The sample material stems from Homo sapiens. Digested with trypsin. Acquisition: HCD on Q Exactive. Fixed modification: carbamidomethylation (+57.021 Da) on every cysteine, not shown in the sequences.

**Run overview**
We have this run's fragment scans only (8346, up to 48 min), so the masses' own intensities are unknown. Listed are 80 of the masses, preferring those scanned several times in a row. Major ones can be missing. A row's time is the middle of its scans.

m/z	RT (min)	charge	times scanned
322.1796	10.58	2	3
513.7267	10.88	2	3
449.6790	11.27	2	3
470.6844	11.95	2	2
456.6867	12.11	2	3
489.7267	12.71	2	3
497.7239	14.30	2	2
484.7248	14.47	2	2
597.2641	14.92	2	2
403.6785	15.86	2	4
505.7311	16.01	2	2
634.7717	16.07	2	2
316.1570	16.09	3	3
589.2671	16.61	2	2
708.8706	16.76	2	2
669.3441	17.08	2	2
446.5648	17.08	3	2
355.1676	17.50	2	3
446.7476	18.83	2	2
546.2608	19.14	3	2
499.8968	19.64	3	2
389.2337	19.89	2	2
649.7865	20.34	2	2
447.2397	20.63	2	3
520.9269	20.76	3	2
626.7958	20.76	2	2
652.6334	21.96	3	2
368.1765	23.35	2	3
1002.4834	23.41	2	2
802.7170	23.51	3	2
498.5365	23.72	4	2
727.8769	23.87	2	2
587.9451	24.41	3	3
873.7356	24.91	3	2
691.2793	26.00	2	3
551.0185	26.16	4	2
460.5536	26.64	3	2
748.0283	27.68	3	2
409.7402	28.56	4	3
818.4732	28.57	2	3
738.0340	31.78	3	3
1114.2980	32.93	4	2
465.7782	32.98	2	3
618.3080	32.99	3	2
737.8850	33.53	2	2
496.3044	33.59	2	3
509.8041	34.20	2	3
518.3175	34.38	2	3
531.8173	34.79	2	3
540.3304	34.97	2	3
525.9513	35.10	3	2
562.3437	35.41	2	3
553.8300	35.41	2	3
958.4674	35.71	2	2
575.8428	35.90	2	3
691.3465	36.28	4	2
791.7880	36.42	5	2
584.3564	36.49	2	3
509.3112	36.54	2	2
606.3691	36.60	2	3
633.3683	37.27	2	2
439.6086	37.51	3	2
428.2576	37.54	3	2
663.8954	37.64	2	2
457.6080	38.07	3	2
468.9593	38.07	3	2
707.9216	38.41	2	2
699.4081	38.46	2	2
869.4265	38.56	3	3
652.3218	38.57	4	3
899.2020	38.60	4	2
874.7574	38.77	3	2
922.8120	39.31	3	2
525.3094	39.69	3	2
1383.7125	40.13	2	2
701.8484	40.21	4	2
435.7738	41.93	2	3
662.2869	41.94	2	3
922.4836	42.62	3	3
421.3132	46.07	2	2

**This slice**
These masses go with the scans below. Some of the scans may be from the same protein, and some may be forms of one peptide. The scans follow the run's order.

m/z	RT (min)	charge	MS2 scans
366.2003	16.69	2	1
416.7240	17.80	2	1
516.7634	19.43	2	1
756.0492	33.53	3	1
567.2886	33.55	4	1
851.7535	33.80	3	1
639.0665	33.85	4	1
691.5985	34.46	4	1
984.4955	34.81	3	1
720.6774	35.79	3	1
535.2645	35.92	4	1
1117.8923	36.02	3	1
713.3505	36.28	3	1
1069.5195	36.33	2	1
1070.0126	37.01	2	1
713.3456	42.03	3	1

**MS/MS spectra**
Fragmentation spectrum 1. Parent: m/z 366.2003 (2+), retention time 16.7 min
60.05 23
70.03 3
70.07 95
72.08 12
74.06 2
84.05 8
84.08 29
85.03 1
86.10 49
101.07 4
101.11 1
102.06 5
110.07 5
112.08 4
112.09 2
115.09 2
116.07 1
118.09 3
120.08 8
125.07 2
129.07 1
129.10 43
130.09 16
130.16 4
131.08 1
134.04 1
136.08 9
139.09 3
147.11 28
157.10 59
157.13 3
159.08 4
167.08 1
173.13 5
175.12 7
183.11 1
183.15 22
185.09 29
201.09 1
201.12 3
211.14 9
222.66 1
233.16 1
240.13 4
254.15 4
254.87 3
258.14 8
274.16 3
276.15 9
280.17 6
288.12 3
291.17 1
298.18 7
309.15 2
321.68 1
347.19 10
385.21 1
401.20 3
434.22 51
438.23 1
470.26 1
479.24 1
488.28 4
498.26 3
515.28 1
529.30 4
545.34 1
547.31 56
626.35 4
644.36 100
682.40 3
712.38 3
Proposed peptides:
- SPLSAEK (prob. 99%)
Protein: Partner and localizer of BRCA2 (PALB2, Q86YC2)
Explained peaks: 644.36 is y6 | 70.07 is imm. P | 157.10 is a2 | 547.31 is y5 | 434.22 is y4 | 86.10 is imm. L/I | 129.10 is y1-H2O | 185.09 is b2 | 84.08 is imm. K-NH3 | 147.11 is y1 | 60.05 is a1 | 183.15 is PL-CO internal | 130.09 is y1-NH3 | 347.19 is y3 | 276.15 is y2 | 211.14 is PL internal | 258.14 is y2-H2O | 84.05 is imm. E-H2O | 298.18 is b3 | 280.17 is b3-H2O | 102.06 is imm. E | 173.13 is LS-CO internal | 626.35 is y6-H2O | 159.08 is SA internal | 529.30 is y5-H2O | 401.20 is LSAE internal | 274.16 is y5^2+ | 288.12 is SAE internal | 201.12 is LS internal | 498.26 is PLSAE internal | 385.21 is b4 | 201.09 is AE internal | 101.11 is imm. K | 438.23 is b5-H2O | 131.08 is SA-CO internal | 167.08 is b2-H2O | 183.11 is LS-H2O internal

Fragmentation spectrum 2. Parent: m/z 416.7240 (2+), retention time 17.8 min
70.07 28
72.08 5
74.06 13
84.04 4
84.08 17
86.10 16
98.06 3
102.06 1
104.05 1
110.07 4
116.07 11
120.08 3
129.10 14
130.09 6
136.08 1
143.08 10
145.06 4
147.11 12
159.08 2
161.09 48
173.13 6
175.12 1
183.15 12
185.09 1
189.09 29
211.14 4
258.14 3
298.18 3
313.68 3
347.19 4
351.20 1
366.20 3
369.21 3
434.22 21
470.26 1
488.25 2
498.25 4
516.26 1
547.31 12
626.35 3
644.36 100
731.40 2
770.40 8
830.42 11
Relative to scan 1, this peptide measures about 101.05 Da heavier. Shared peaks include that scan's y1, y3, y4, y5 and y6.
Proposed peptides:
- TSPLSAEK (prob. 99%)
Protein: Partner and localizer of BRCA2 (PALB2, Q86YC2)
Explained peaks: 644.36 is y6 | 161.09 is a2 | 189.09 is b2 | 70.07 is imm. P | 434.22 is y4 | 84.08 is imm. K-NH3 | 86.10 is imm. L/I | 129.10 is y1-H2O | 74.06 is a1 | 547.31 is y5 | 183.15 is PL-CO internal | 147.11 is y1 | 130.09 is y1-NH3 | 211.14 is PL internal | 498.25 is PLSAE internal | 347.19 is y3 | 84.04 is imm. E-H2O | 369.21 is PLSA internal | 313.68 is y6-H2O^2+ | 366.20 is y7^2+ | 258.14 is a3 | 298.18 is SPL internal | 626.35 is y6-H2O | 731.40 is y7 | 159.08 is SA internal | 102.06 is imm. E | 185.09 is SP internal

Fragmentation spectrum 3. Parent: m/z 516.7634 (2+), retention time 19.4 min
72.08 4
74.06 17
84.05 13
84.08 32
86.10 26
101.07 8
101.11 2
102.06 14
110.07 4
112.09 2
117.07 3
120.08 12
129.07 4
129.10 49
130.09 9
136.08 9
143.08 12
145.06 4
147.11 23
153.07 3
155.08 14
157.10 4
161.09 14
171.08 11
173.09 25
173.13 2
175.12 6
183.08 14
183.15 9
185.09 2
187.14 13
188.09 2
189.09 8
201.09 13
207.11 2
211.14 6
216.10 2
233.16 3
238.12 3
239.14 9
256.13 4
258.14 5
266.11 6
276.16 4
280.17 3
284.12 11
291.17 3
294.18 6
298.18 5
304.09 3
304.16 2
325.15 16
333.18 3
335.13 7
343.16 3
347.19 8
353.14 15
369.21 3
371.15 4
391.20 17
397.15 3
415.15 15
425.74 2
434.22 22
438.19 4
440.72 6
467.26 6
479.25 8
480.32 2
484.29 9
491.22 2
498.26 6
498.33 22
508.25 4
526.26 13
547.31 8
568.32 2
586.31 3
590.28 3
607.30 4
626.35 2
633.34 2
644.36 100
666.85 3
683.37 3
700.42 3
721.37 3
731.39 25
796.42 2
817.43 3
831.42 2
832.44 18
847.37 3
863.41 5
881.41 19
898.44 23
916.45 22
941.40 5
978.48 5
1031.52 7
Compared with scan 2, this peptide measures about 200.08 Da heavier. The peaks in common include that scan's y1, y3, y4, y5, y6 and y7.
Proposed peptides:
- EATSPLSAEK (prob. 99%)
Protein: Partner and localizer of BRCA2 (PALB2, Q86YC2)
Explained peaks: 644.36 is y6 | 129.10 is y1-H2O | 84.08 is imm. K-NH3 | 86.10 is imm. L/I | 731.39 is y7 | 173.09 is a2 | 147.11 is y1 | 434.22 is y4 | 832.44 is y8 | 74.06 is imm. T | 102.06 is a1 | 183.08 is b2-H2O | 201.09 is b2 | 84.05 is imm. E-H2O | 284.12 is b3-H2O | 130.09 is y1-NH3 | 547.31 is y5 | 347.19 is y3 | 498.26 is PLSAE internal | 258.14 is y2-H2O | 298.18 is SPL internal | 371.15 is b4-H2O | 276.16 is y2 | 508.25 is parent-NH3^2+ | 369.21 is PLSA internal | 280.17 is SPL-H2O internal | 626.35 is y6-H2O | 101.11 is imm. K

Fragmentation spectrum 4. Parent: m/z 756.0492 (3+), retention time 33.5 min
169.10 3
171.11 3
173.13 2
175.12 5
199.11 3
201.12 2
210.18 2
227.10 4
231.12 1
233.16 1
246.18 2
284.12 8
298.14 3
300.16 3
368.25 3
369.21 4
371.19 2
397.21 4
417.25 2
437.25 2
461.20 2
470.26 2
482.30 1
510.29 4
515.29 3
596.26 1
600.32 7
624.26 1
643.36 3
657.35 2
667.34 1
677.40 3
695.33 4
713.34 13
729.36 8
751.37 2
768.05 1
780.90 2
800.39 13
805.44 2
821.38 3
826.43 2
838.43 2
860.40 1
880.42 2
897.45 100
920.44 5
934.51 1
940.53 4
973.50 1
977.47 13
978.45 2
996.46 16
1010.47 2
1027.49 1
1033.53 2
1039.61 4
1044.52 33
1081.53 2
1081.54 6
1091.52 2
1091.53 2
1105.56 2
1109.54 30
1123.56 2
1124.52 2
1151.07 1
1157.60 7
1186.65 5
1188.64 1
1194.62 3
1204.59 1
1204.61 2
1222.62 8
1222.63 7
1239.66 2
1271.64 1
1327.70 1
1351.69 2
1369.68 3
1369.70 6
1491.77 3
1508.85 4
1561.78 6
Proposed peptides:
- KHSCTVPEGLLFPAEYYVR (prob. 99%)
Protein: Partner and localizer of BRCA2 (PALB2, Q86YC2)
Explained peaks: 897.45 is y7 | 1044.52 is y8 | 1109.54 is b10 | 996.46 is b9 | 800.39 is y6 | 713.34 is b6 | 729.36 is y5 | 284.12 is PEG internal | 600.32 is y4 | 1157.60 is y9 | 1222.63 is b11 | 1081.54 is a10 | 1369.70 is b12 | 175.12 is y1 | 397.21 is PEGL internal | 227.10 is PE internal | 695.33 is b6-H2O | 510.29 is PEGLL internal | 171.11 is GL internal | 298.14 is PAE internal | 199.11 is PE-CO internal | 169.10 is PA internal | 1194.62 is a11 | 300.16 is EGL internal | 461.20 is PAEY internal | 1091.53 is b10-H2O | 173.13 is TV-CO internal | 201.12 is TV internal | 1204.61 is b11-H2O | 1351.69 is b12-H2O | 880.42 is y7-NH3 | 978.45 is b9-H2O | 437.25 is y3 | 1027.49 is y8-NH3 | 624.26 is PAEYY internal | 1327.70 is y11 | 596.26 is b5-H2O

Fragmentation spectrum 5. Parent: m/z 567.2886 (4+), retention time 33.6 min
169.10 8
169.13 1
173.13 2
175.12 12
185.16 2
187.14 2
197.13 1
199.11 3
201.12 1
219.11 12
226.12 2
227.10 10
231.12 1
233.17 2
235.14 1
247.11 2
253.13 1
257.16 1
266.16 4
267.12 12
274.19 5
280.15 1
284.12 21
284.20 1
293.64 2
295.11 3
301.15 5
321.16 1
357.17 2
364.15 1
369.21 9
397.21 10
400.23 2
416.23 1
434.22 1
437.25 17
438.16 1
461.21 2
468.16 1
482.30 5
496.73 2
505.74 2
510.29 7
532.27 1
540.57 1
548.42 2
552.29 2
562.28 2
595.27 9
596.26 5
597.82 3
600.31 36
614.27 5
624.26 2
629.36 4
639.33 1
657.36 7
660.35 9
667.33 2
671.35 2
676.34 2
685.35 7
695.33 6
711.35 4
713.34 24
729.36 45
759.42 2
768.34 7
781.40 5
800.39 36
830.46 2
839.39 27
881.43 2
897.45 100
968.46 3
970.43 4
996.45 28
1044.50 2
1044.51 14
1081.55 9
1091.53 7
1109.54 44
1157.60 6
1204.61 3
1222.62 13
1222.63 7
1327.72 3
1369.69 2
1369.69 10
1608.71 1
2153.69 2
The same neutral mass as scan 4, in a different charge state and at about the same time. Shared peaks include scan 4's y3, y4, y5, y6, y7, y8, y9 and y11.
Proposed peptides:
- KHSCTVPEGLLFPAEYYVR (prob. 99%)
Protein: Partner and localizer of BRCA2 (PALB2, Q86YC2)
Explained peaks: 897.45 is y7 | 729.36 is y5 | 1109.54 is b10 | 600.31 is y4 | 800.39 is y6 | 996.45 is b9 | 713.34 is b6 | 284.12 is PEG internal | 437.25 is y3 | 1044.51 is y8 | 1222.62 is b11 | 175.12 is y1 | 397.21 is PEGL internal | 1369.69 is b12 | 227.10 is PE internal | 1081.55 is a10 | 169.10 is PA internal | 685.35 is b12^2+ | 657.36 is PEGLLF internal | 1091.53 is b10-H2O | 510.29 is PEGLL internal | 695.33 is b6-H2O | 1157.60 is y9 | 274.19 is y2 | 596.26 is b5-H2O | 614.27 is b5 | 266.16 is b2 | 1204.61 is b11-H2O | 199.11 is PE-CO internal | 1327.72 is y11 | 968.46 is a9 | 173.13 is TV-CO internal | 676.34 is b12-H2O^2+ | 357.17 is b6^2+ | 461.21 is PAEY internal | 284.20 is GLL internal | 364.15 is AEY internal | 197.13 is VP internal | 257.16 is y2-NH3 | 169.13 is VP-CO internal | 201.12 is TV internal

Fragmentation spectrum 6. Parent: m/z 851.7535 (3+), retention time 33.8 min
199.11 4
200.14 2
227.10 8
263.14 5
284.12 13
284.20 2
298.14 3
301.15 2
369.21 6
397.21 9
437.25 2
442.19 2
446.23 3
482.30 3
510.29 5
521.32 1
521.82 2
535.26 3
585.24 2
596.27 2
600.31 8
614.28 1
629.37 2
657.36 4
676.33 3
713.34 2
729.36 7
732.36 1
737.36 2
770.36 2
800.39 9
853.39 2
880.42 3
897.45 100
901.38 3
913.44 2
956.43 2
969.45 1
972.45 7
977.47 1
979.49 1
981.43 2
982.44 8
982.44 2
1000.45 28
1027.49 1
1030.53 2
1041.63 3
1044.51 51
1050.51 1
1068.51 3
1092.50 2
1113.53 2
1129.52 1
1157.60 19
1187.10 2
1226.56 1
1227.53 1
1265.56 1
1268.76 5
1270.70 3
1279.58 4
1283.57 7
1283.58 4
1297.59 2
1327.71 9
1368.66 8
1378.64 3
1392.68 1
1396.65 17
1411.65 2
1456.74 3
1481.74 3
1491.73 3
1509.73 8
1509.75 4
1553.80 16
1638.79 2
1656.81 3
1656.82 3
Against scan 4, the neutral mass is about 287.11 Da heavier. Recurring here: that scan's y3, y4, y5, y6, y7, y8, y9 and y11. Shifted by that mass: that scan's b6 to 1000.45 (b9 here), b9 to 1283.57 (b12 here), b10 to 1396.65 (b13 here), b11 to 1509.73 (b14 here), b12 to 1656.81 (b15 here).
Proposed peptides:
- SAEKHSCTVPEGLLFPAEYYVR (prob. 99%)
Protein: Partner and localizer of BRCA2 (PALB2, Q86YC2)
Explained peaks: 897.45 is y7 | 1044.51 is y8 | 1000.45 is b9 | 1157.60 is y9 | 1396.65 is b13 | 1553.80 is y13 | 284.12 is PEG internal | 800.39 is y6 | 397.21 is PEGL internal | 1327.71 is y11 | 1509.73 is b14 | 227.10 is PE internal | 600.31 is y4 | 1368.66 is a13 | 1283.57 is b12 | 729.36 is y5 | 972.45 is a9 | 510.29 is PEGLL internal | 263.14 is YV internal | 199.11 is PE-CO internal | 657.36 is PEGLLF internal | 1378.64 is b13-H2O | 1491.73 is b14-H2O | 1656.81 is b15 | 880.42 is y7-NH3 | 535.26 is b5-H2O | 1481.74 is a14 | 1456.74 is y12 | 901.38 is b8 | 298.14 is PAE internal | 1638.79 is b15-H2O | 982.44 is b9-H2O | 442.19 is b8-H2O^2+ | 284.20 is GLL internal | 437.25 is y3 | 1027.49 is y8-NH3 | 977.47 is b18^2+ | 1265.56 is b12-H2O

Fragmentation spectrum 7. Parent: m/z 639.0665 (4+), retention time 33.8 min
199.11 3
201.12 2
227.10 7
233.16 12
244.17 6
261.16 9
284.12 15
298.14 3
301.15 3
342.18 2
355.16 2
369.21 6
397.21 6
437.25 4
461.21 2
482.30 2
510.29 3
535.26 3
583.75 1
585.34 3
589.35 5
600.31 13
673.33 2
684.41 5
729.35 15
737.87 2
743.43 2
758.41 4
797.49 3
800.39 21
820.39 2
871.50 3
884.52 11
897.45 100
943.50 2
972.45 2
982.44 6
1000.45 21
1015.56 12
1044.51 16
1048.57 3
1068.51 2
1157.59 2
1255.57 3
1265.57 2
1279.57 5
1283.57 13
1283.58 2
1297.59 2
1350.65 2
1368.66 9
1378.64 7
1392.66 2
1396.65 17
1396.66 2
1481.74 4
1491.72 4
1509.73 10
Same neutral mass as scan 6, at another charge and at about the same time. Shared peaks include scan 6's b14, y3, y4, y5, y6, y7, y8 and y9.
Proposed peptides:
- SAEKHSCTVPEGLLFPAEYYVR (prob. 90%)
Protein: Partner and localizer of BRCA2 (PALB2, Q86YC2)
Explained peaks: 897.45 is y7 | 1000.45 is b9 | 800.39 is y6 | 1396.65 is b13 | 1044.51 is y8 | 284.12 is PEG internal | 729.35 is y5 | 1283.57 is b12 | 600.31 is y4 | 233.16 is LF-CO internal | 1509.73 is b14 | 1368.66 is a13 | 261.16 is LF internal | 227.10 is PE internal | 1378.64 is b13-H2O | 397.21 is PEGL internal | 982.44 is b9-H2O | 1481.74 is a14 | 1491.72 is b14-H2O | 437.25 is y3 | 298.14 is PAE internal | 1255.57 is a12 | 199.11 is PE-CO internal | 535.26 is b5-H2O | 510.29 is PEGLL internal | 1157.59 is y9 | 201.12 is TV internal | 972.45 is a9 | 820.39 is b15-NH3^2+

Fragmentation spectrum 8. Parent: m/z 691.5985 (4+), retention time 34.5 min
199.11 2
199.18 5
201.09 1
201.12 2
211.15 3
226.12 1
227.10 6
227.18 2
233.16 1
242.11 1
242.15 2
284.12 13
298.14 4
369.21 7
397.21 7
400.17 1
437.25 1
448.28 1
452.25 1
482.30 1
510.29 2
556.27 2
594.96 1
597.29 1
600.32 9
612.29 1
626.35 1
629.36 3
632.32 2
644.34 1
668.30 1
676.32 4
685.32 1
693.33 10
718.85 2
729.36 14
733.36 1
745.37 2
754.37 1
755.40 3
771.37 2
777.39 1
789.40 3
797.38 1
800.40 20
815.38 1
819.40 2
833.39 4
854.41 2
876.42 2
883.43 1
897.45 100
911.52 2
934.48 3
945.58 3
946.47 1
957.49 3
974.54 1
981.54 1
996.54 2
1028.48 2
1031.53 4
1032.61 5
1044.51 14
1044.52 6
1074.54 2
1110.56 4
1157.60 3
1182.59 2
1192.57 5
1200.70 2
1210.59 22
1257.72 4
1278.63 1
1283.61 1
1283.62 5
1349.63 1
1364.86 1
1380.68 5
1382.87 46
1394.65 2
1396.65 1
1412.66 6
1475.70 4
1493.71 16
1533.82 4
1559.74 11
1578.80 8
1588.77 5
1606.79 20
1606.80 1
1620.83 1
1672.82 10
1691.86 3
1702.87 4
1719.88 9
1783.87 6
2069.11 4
Against scan 6, this peptide measures about 210.13 Da heavier. The peaks in common include that scan's y3, y4, y5, y6, y7, y8 and y9. Shifted by that mass: scan 6's b9 to 1210.59 (b11 here), b12 to 1493.71 (b14 here), b13 to 1606.79 (b15 here), b14 to 1719.88 (b16 here).
Proposed peptides:
- PLSAEKHSCTVPEGLLFPAEYYVR (prob. 99%)
Protein: Partner and localizer of BRCA2 (PALB2, Q86YC2)
Explained peaks: 897.45 is y7 | 1210.59 is b11 | 800.40 is y6 | 1606.79 is b15 | 1493.71 is b14 | 1044.51 is y8 | 729.36 is y5 | 284.12 is PEG internal | 600.32 is y4 | 1719.88 is b16 | 1578.80 is a15 | 369.21 is b4 | 397.21 is PEGL internal | 227.10 is PE internal | 1192.57 is b11-H2O | 1588.77 is b15-H2O | 199.18 is LL-CO internal | 1702.87 is b16-NH3 | 298.14 is PAE internal | 1475.70 is b14-H2O | 1157.60 is y9 | 957.49 is y16^2+ | 211.15 is b2 | 556.27 is b10^2+ | 227.18 is LL internal | 510.29 is PEGLL internal | 1182.59 is a11 | 201.12 is LS internal | 199.11 is PE-CO internal | 718.85 is b13^2+ | 437.25 is y3 | 201.09 is AE internal | 626.35 is b6 | 597.29 is b11-NH3^2+

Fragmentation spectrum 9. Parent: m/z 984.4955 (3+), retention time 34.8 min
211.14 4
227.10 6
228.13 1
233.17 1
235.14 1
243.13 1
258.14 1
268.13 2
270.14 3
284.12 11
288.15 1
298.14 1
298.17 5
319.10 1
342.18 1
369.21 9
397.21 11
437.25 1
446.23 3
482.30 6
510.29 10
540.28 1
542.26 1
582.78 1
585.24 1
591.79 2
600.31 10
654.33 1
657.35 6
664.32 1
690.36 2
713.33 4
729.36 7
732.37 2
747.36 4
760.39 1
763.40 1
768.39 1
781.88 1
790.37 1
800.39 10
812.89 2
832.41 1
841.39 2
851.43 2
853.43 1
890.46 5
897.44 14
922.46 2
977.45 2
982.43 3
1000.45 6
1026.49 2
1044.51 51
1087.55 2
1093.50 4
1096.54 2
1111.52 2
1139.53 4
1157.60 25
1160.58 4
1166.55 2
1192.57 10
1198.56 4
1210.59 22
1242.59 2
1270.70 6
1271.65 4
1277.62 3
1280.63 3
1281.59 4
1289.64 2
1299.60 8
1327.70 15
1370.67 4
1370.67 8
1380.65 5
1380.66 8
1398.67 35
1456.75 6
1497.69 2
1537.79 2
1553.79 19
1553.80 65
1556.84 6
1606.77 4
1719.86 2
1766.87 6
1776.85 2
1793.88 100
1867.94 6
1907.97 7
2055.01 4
Against scan 8, the neutral mass is about 188.10 Da heavier. The peaks in common include scan 8's y3, y4, y5, y6, y7, y8 and y9. Shifted by that mass, divided by the ion's charge: that scan's b11 to 1398.67 (b13 here), b13^2+ to 812.89 (b15^2+ here), b16 to 1907.97 (b18 here).
Proposed peptides:
- TSPLSAEKHSCTVPEGLLFPAEYYVR (prob. 99%)
Protein: Partner and localizer of BRCA2 (PALB2, Q86YC2)
Explained peaks: 1553.80 is y13 | 1044.51 is y8 | 1398.67 is b13 | 1157.60 is y9 | 1327.70 is y11 | 897.44 is y7 | 397.21 is PEGL internal | 284.12 is PEG internal | 800.39 is y6 | 510.29 is PEGLL internal | 600.31 is y4 | 369.21 is PLSA internal | 1299.60 is b12 | 1370.67 is a13 | 1380.66 is b13-H2O | 1907.97 is b18 | 729.36 is y5 | 657.35 is PEGLLF internal | 227.10 is PE internal | 1270.70 is y10 | 1456.75 is y12 | 298.17 is SPL internal | 1281.59 is b12-H2O | 211.14 is PL internal | 1606.77 is b15-H2O | 2055.01 is b19 | 1198.56 is b11 | 268.13 is b3-H2O | 841.39 is b16^2+ | 1026.49 is y8-H2O | 812.89 is b15^2+ | 1776.85 is b17-H2O | 768.39 is y13-H2O^2+ | 437.25 is y3 | 298.14 is PAE internal | 258.14 is a3

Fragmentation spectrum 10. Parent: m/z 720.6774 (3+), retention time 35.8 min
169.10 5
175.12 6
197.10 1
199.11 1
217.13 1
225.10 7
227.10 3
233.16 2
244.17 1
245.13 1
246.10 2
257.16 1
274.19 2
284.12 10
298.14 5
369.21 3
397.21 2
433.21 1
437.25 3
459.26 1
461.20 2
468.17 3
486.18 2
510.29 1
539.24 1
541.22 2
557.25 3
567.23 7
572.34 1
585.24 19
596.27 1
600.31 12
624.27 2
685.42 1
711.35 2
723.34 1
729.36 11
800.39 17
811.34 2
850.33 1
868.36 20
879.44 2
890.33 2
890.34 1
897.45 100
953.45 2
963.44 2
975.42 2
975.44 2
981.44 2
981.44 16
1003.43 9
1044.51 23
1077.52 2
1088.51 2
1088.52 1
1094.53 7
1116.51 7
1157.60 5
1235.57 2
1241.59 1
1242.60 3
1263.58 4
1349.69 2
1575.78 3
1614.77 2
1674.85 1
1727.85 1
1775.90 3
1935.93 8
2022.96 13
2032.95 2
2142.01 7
Proposed peptides: unassigned

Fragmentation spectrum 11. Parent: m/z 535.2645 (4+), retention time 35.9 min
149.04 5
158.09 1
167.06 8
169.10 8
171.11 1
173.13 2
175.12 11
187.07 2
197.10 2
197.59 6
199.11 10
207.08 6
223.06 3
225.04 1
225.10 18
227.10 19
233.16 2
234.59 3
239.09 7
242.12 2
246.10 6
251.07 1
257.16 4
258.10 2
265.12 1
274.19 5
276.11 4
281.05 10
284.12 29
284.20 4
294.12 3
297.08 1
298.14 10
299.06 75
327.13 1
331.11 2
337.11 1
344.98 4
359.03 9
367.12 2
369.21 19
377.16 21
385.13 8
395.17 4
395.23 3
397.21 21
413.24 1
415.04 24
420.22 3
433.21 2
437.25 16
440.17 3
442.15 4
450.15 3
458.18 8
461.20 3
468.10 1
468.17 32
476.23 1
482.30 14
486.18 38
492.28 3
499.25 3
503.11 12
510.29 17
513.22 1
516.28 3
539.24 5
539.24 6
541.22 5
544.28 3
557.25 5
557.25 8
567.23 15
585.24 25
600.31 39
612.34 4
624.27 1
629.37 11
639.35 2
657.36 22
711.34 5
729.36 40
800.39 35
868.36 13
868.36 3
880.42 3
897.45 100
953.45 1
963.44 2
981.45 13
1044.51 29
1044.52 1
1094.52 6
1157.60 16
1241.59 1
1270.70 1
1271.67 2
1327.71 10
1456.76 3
Compared with scan 5, this peptide measures about 128.10 Da lighter. The peaks in common include that scan's y3, y4, y5, y6, y7, y8, y9 and y11. Shifted by that mass: that scan's b5 to 486.18 (b4 here), b6 to 585.24 (b5 here), b9 to 868.36 (b8 here), b10 to 981.45 (b9 here), b11 to 1094.52 (b10 here).
Proposed peptides:
- HSCTVPEGLLFPAEYYVR (prob. 99%)
Protein: Partner and localizer of BRCA2 (PALB2, Q86YC2)
Explained peaks: 897.45 is y7 | 729.36 is y5 | 600.31 is y4 | 486.18 is b4 | 800.39 is y6 | 468.17 is b4-H2O | 284.12 is b5-H2O^2+ | 1044.51 is y8 | 585.24 is b5 | 657.36 is PEGLLF internal | 397.21 is PEGL internal | 227.10 is PE internal | 225.10 is b2 | 510.29 is PEGLL internal | 1157.60 is y9 | 437.25 is y3 | 567.23 is b5-H2O | 981.45 is b9 | 175.12 is y1 | 1327.71 is y11 | 199.11 is PE-CO internal | 298.14 is PAE internal | 557.25 is a5 | 458.18 is a4 | 169.10 is PA internal | 385.13 is b3 | 207.08 is b2-H2O | 1094.52 is b10 | 274.19 is y2 | 711.34 is y5-H2O | 257.16 is y2-NH3 | 284.20 is GLL internal | 234.59 is b4-H2O^2+ | 1456.76 is y12 | 461.20 is PAEY internal | 868.36 is b8 | 420.22 is y3-NH3 | 880.42 is y7-NH3 | 963.44 is b9-H2O | 367.12 is b3-H2O | 187.07 is EG internal | 197.10 is a2 | 171.11 is GL internal | 327.13 is YY internal | 953.45 is a9 | 624.27 is PAEYY internal | 158.09 is y1-NH3 | 413.24 is EGLL internal | 1241.59 is b11

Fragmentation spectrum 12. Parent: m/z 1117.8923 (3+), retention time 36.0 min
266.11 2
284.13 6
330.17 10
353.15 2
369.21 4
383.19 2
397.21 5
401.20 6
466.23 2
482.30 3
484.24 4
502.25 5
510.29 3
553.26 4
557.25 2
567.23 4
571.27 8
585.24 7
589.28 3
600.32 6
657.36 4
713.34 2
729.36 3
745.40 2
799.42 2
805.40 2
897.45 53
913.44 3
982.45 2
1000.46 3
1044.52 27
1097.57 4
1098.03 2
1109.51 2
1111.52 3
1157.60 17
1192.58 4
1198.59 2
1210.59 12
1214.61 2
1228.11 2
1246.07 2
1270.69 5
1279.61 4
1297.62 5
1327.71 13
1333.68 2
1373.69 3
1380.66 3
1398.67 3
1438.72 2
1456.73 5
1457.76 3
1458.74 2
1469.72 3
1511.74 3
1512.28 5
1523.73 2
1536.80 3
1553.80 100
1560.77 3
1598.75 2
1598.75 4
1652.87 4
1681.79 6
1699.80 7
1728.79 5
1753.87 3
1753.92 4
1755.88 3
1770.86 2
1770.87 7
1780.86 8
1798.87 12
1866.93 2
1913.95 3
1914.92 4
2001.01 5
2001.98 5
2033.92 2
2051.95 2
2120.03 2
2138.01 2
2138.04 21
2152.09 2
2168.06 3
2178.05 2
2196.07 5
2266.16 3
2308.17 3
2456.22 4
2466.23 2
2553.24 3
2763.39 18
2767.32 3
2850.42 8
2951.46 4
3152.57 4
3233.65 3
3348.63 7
Relative to scan 9, the neutral mass is about 400.19 Da heavier. Shared peaks include that scan's y5, y7, y8, y9, y10, y11, y12 and y13. Shifted by that mass: that scan's b11 to 1598.75 (b15 here), b12 to 1699.80 (b16 here), b13 to 1798.87 (b17 here), b18 to 2308.17 (b22 here).
Proposed peptides:
- SLEATSPLSAEKHSCTVPEGLLFPAEYYVR (prob. 99%)
Protein: Partner and localizer of BRCA2 (PALB2, Q86YC2)
Explained peaks: 1553.80 is y13 | 897.45 is y7 | 1044.52 is y8 | 2138.04 is y18 | 2763.39 is y24 | 1157.60 is y9 | 1327.71 is y11 | 1798.87 is b17 | 330.17 is b3 | 571.27 is b6-H2O | 1780.86 is b17-H2O | 2850.42 is y25 | 1699.80 is b16 | 1770.87 is a17 | 401.20 is b4 | 1681.79 is b16-H2O | 284.13 is PEG internal | 600.32 is y4 | 397.21 is PEGL internal | 1456.73 is y12 | 1270.69 is y10 | 2001.01 is y17 | 502.25 is b5 | 1652.87 is y14 | 1753.92 is y15 | 484.24 is b5-H2O | 657.36 is PEGLLF internal | 2951.46 is y26 | 369.21 is PLSA internal | 510.29 is PEGLL internal | 2308.17 is b22 | 1511.74 is y27^2+ | 589.28 is b6 | 2266.16 is y19 | 1913.95 is y16 | 729.36 is y5 | 1373.69 is y24-NH3^2+ | 2553.24 is y22 | 1333.68 is y23^2+ | 2178.05 is b21-NH3 | 383.19 is b4-H2O | 1098.03 is b21^2+ | 1598.75 is b15 | 1438.72 is b14 | 2120.03 is y18-H2O | 2466.23 is y21 | 266.11 is PEG-H2O internal | 1228.11 is b23^2+ | 799.42 is b8

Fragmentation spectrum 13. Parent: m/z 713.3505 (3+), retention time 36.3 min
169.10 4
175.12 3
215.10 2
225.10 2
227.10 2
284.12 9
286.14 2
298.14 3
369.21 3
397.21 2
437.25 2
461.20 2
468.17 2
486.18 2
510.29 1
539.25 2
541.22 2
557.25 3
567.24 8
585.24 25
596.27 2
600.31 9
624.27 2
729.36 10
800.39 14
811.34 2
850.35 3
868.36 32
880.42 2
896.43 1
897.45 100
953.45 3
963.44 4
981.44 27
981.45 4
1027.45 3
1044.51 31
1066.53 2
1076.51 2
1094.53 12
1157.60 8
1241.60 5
The same neutral mass as scan 11, in a different charge state and at about the same time. Recurring here: that scan's y1, y3, y4, y5, y6, y7, y8 and y9.
Proposed peptides:
- HSCTVPEGLLFPAEYYVR (prob. 99%)
Protein: Partner and localizer of BRCA2 (PALB2, Q86YC2)
Explained peaks: 897.45 is y7 | 868.36 is b8 | 1044.51 is y8 | 981.44 is b9 | 585.24 is b5 | 800.39 is y6 | 1094.53 is b10 | 729.36 is y5 | 284.12 is b5-H2O^2+ | 600.31 is y4 | 567.24 is b5-H2O | 1157.60 is y9 | 1241.60 is b11 | 963.44 is b9-H2O | 169.10 is PA internal | 298.14 is PAE internal | 557.25 is a5 | 175.12 is y1 | 953.45 is a9 | 850.35 is b8-H2O | 486.18 is b4 | 227.10 is PE internal | 437.25 is y3 | 811.34 is b7 | 624.27 is PAEYY internal | 461.20 is PAEY internal | 225.10 is b2 | 397.21 is PEGL internal | 880.42 is y7-NH3 | 1066.53 is a10 | 468.17 is b4-H2O | 1076.51 is b10-H2O | 510.29 is PEGLL internal

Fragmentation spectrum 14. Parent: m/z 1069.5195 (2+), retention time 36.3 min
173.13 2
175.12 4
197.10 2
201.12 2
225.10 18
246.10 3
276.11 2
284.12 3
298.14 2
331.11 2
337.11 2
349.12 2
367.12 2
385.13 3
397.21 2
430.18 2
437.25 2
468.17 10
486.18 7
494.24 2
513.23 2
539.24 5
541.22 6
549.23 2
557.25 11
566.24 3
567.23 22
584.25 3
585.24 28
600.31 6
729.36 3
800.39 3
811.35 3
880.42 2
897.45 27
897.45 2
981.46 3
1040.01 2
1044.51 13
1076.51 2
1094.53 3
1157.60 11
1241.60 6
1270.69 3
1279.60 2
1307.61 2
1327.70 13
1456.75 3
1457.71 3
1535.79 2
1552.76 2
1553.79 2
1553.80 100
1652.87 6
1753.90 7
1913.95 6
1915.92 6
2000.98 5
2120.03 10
Same neutral mass as scan 11, at another charge and at about the same time. The peaks in common include that scan's y4, y5, y6, y7, y8, y9, y11 and y12.
Proposed peptides:
- HSCTVPEGLLFPAEYYVR (prob. 99%)
Protein: Partner and localizer of BRCA2 (PALB2, Q86YC2)
Explained peaks: 1553.80 is y13 | 585.24 is b5 | 897.45 is y7 | 567.23 is b5-H2O | 225.10 is b2 | 1044.51 is y8 | 1327.70 is y11 | 1157.60 is y9 | 557.25 is a5 | 468.17 is b4-H2O | 486.18 is b4 | 1753.90 is y15 | 1652.87 is y14 | 1913.95 is y16 | 600.31 is y4 | 1241.60 is b11 | 2000.98 is y17 | 175.12 is y1 | 1094.53 is b10 | 385.13 is b3 | 1270.69 is y10 | 729.36 is y5 | 811.35 is b7 | 800.39 is y6 | 284.12 is PEG internal | 981.46 is b9 | 1456.75 is y12 | 173.13 is TV-CO internal | 1535.79 is y13-H2O | 367.12 is b3-H2O | 880.42 is y7-NH3 | 349.12 is SCT internal | 197.10 is a2 | 331.11 is SCT-H2O internal | 298.14 is PAE internal | 397.21 is PEGL internal | 201.12 is TV internal | 1076.51 is b10-H2O | 437.25 is y3

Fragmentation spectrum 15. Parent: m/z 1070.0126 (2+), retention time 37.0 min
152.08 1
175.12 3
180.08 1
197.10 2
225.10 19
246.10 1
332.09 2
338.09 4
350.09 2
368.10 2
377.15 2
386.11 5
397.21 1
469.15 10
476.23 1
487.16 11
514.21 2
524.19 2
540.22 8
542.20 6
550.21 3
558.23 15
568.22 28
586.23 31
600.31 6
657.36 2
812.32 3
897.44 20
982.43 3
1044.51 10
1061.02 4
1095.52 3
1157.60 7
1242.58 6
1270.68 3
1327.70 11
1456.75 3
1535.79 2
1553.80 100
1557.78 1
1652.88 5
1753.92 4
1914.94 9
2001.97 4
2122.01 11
Proposed peptides:
- HSCTVPEGLLFPAEYYVR selected as M+1 (prob. 90%)
Protein: Partner and localizer of BRCA2 (PALB2, Q86YC2)
Explained peaks: 1553.80 is y13 | 897.44 is y7 | 225.10 is b2 | 1327.70 is y11 | 1044.51 is y8 | 1157.60 is y9 | 600.31 is y4 | 1652.88 is y14 | 1753.92 is y15 | 1061.02 is parent-NH3^2+ | 1456.75 is y12 | 175.12 is y1 | 1270.68 is y10 | 1535.79 is y13-H2O | 657.36 is PEGLLF internal | 197.10 is a2 | 397.21 is PEGL internal

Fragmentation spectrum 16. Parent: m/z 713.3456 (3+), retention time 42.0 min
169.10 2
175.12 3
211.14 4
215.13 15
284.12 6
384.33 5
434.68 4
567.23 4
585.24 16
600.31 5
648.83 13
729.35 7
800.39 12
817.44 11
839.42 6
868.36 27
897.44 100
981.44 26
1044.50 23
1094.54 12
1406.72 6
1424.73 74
Same neutral mass as scan 14, in a different charge state, but 6 min later. Recurring here: scan 14's b9, b10, y1, y4, y5, y6, y7 and y8.
Proposed peptides:
- HSCTVPEGLLFPAEYYVR (prob. 90%)
Protein: Partner and localizer of BRCA2 (PALB2, Q86YC2)
Explained peaks: 897.44 is y7 | 868.36 is b8 | 981.44 is b9 | 1044.50 is y8 | 585.24 is b5 | 1094.54 is b10 | 800.39 is y6 | 729.35 is y5 | 284.12 is b5-H2O^2+ | 600.31 is y4 | 434.68 is b8^2+ | 567.23 is b5-H2O | 175.12 is y1 | 169.10 is PA internal

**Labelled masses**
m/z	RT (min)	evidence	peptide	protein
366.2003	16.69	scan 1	SPLSAEK	PALB2
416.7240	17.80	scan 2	TSPLSAEK	PALB2
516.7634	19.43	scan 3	EATSPLSAEK	PALB2
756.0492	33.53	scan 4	KHSCTVPEGLLFPAEYYVR	PALB2
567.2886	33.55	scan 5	KHSCTVPEGLLFPAEYYVR	PALB2
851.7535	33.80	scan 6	SAEKHSCTVPEGLLFPAEYYVR	PALB2
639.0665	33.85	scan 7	SAEKHSCTVPEGLLFPAEYYVR	PALB2
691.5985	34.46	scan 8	PLSAEKHSCTVPEGLLFPAEYYVR	PALB2
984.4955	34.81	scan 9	TSPLSAEKHSCTVPEGLLFPAEYYVR	PALB2
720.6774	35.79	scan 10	no label	-
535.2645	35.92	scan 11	HSCTVPEGLLFPAEYYVR	PALB2
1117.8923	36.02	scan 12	SLEATSPLSAEKHSCTVPEGLLFPAEYYVR	PALB2
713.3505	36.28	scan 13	HSCTVPEGLLFPAEYYVR	PALB2
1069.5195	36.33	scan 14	HSCTVPEGLLFPAEYYVR	PALB2
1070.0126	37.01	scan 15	HSCTVPEGLLFPAEYYVR selected as M+1	PALB2
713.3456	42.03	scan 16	HSCTVPEGLLFPAEYYVR	PALB2

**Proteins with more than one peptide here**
- Scans 1, 2, 3, 4, 5, 6, 7, 8, 9, 11, 12, 13, 14, 15 and 16: 9 peptides of Partner and localizer of BRCA2 (PALB2, Q86YC2). These scans cover residues 382-411 of its 1186 residues.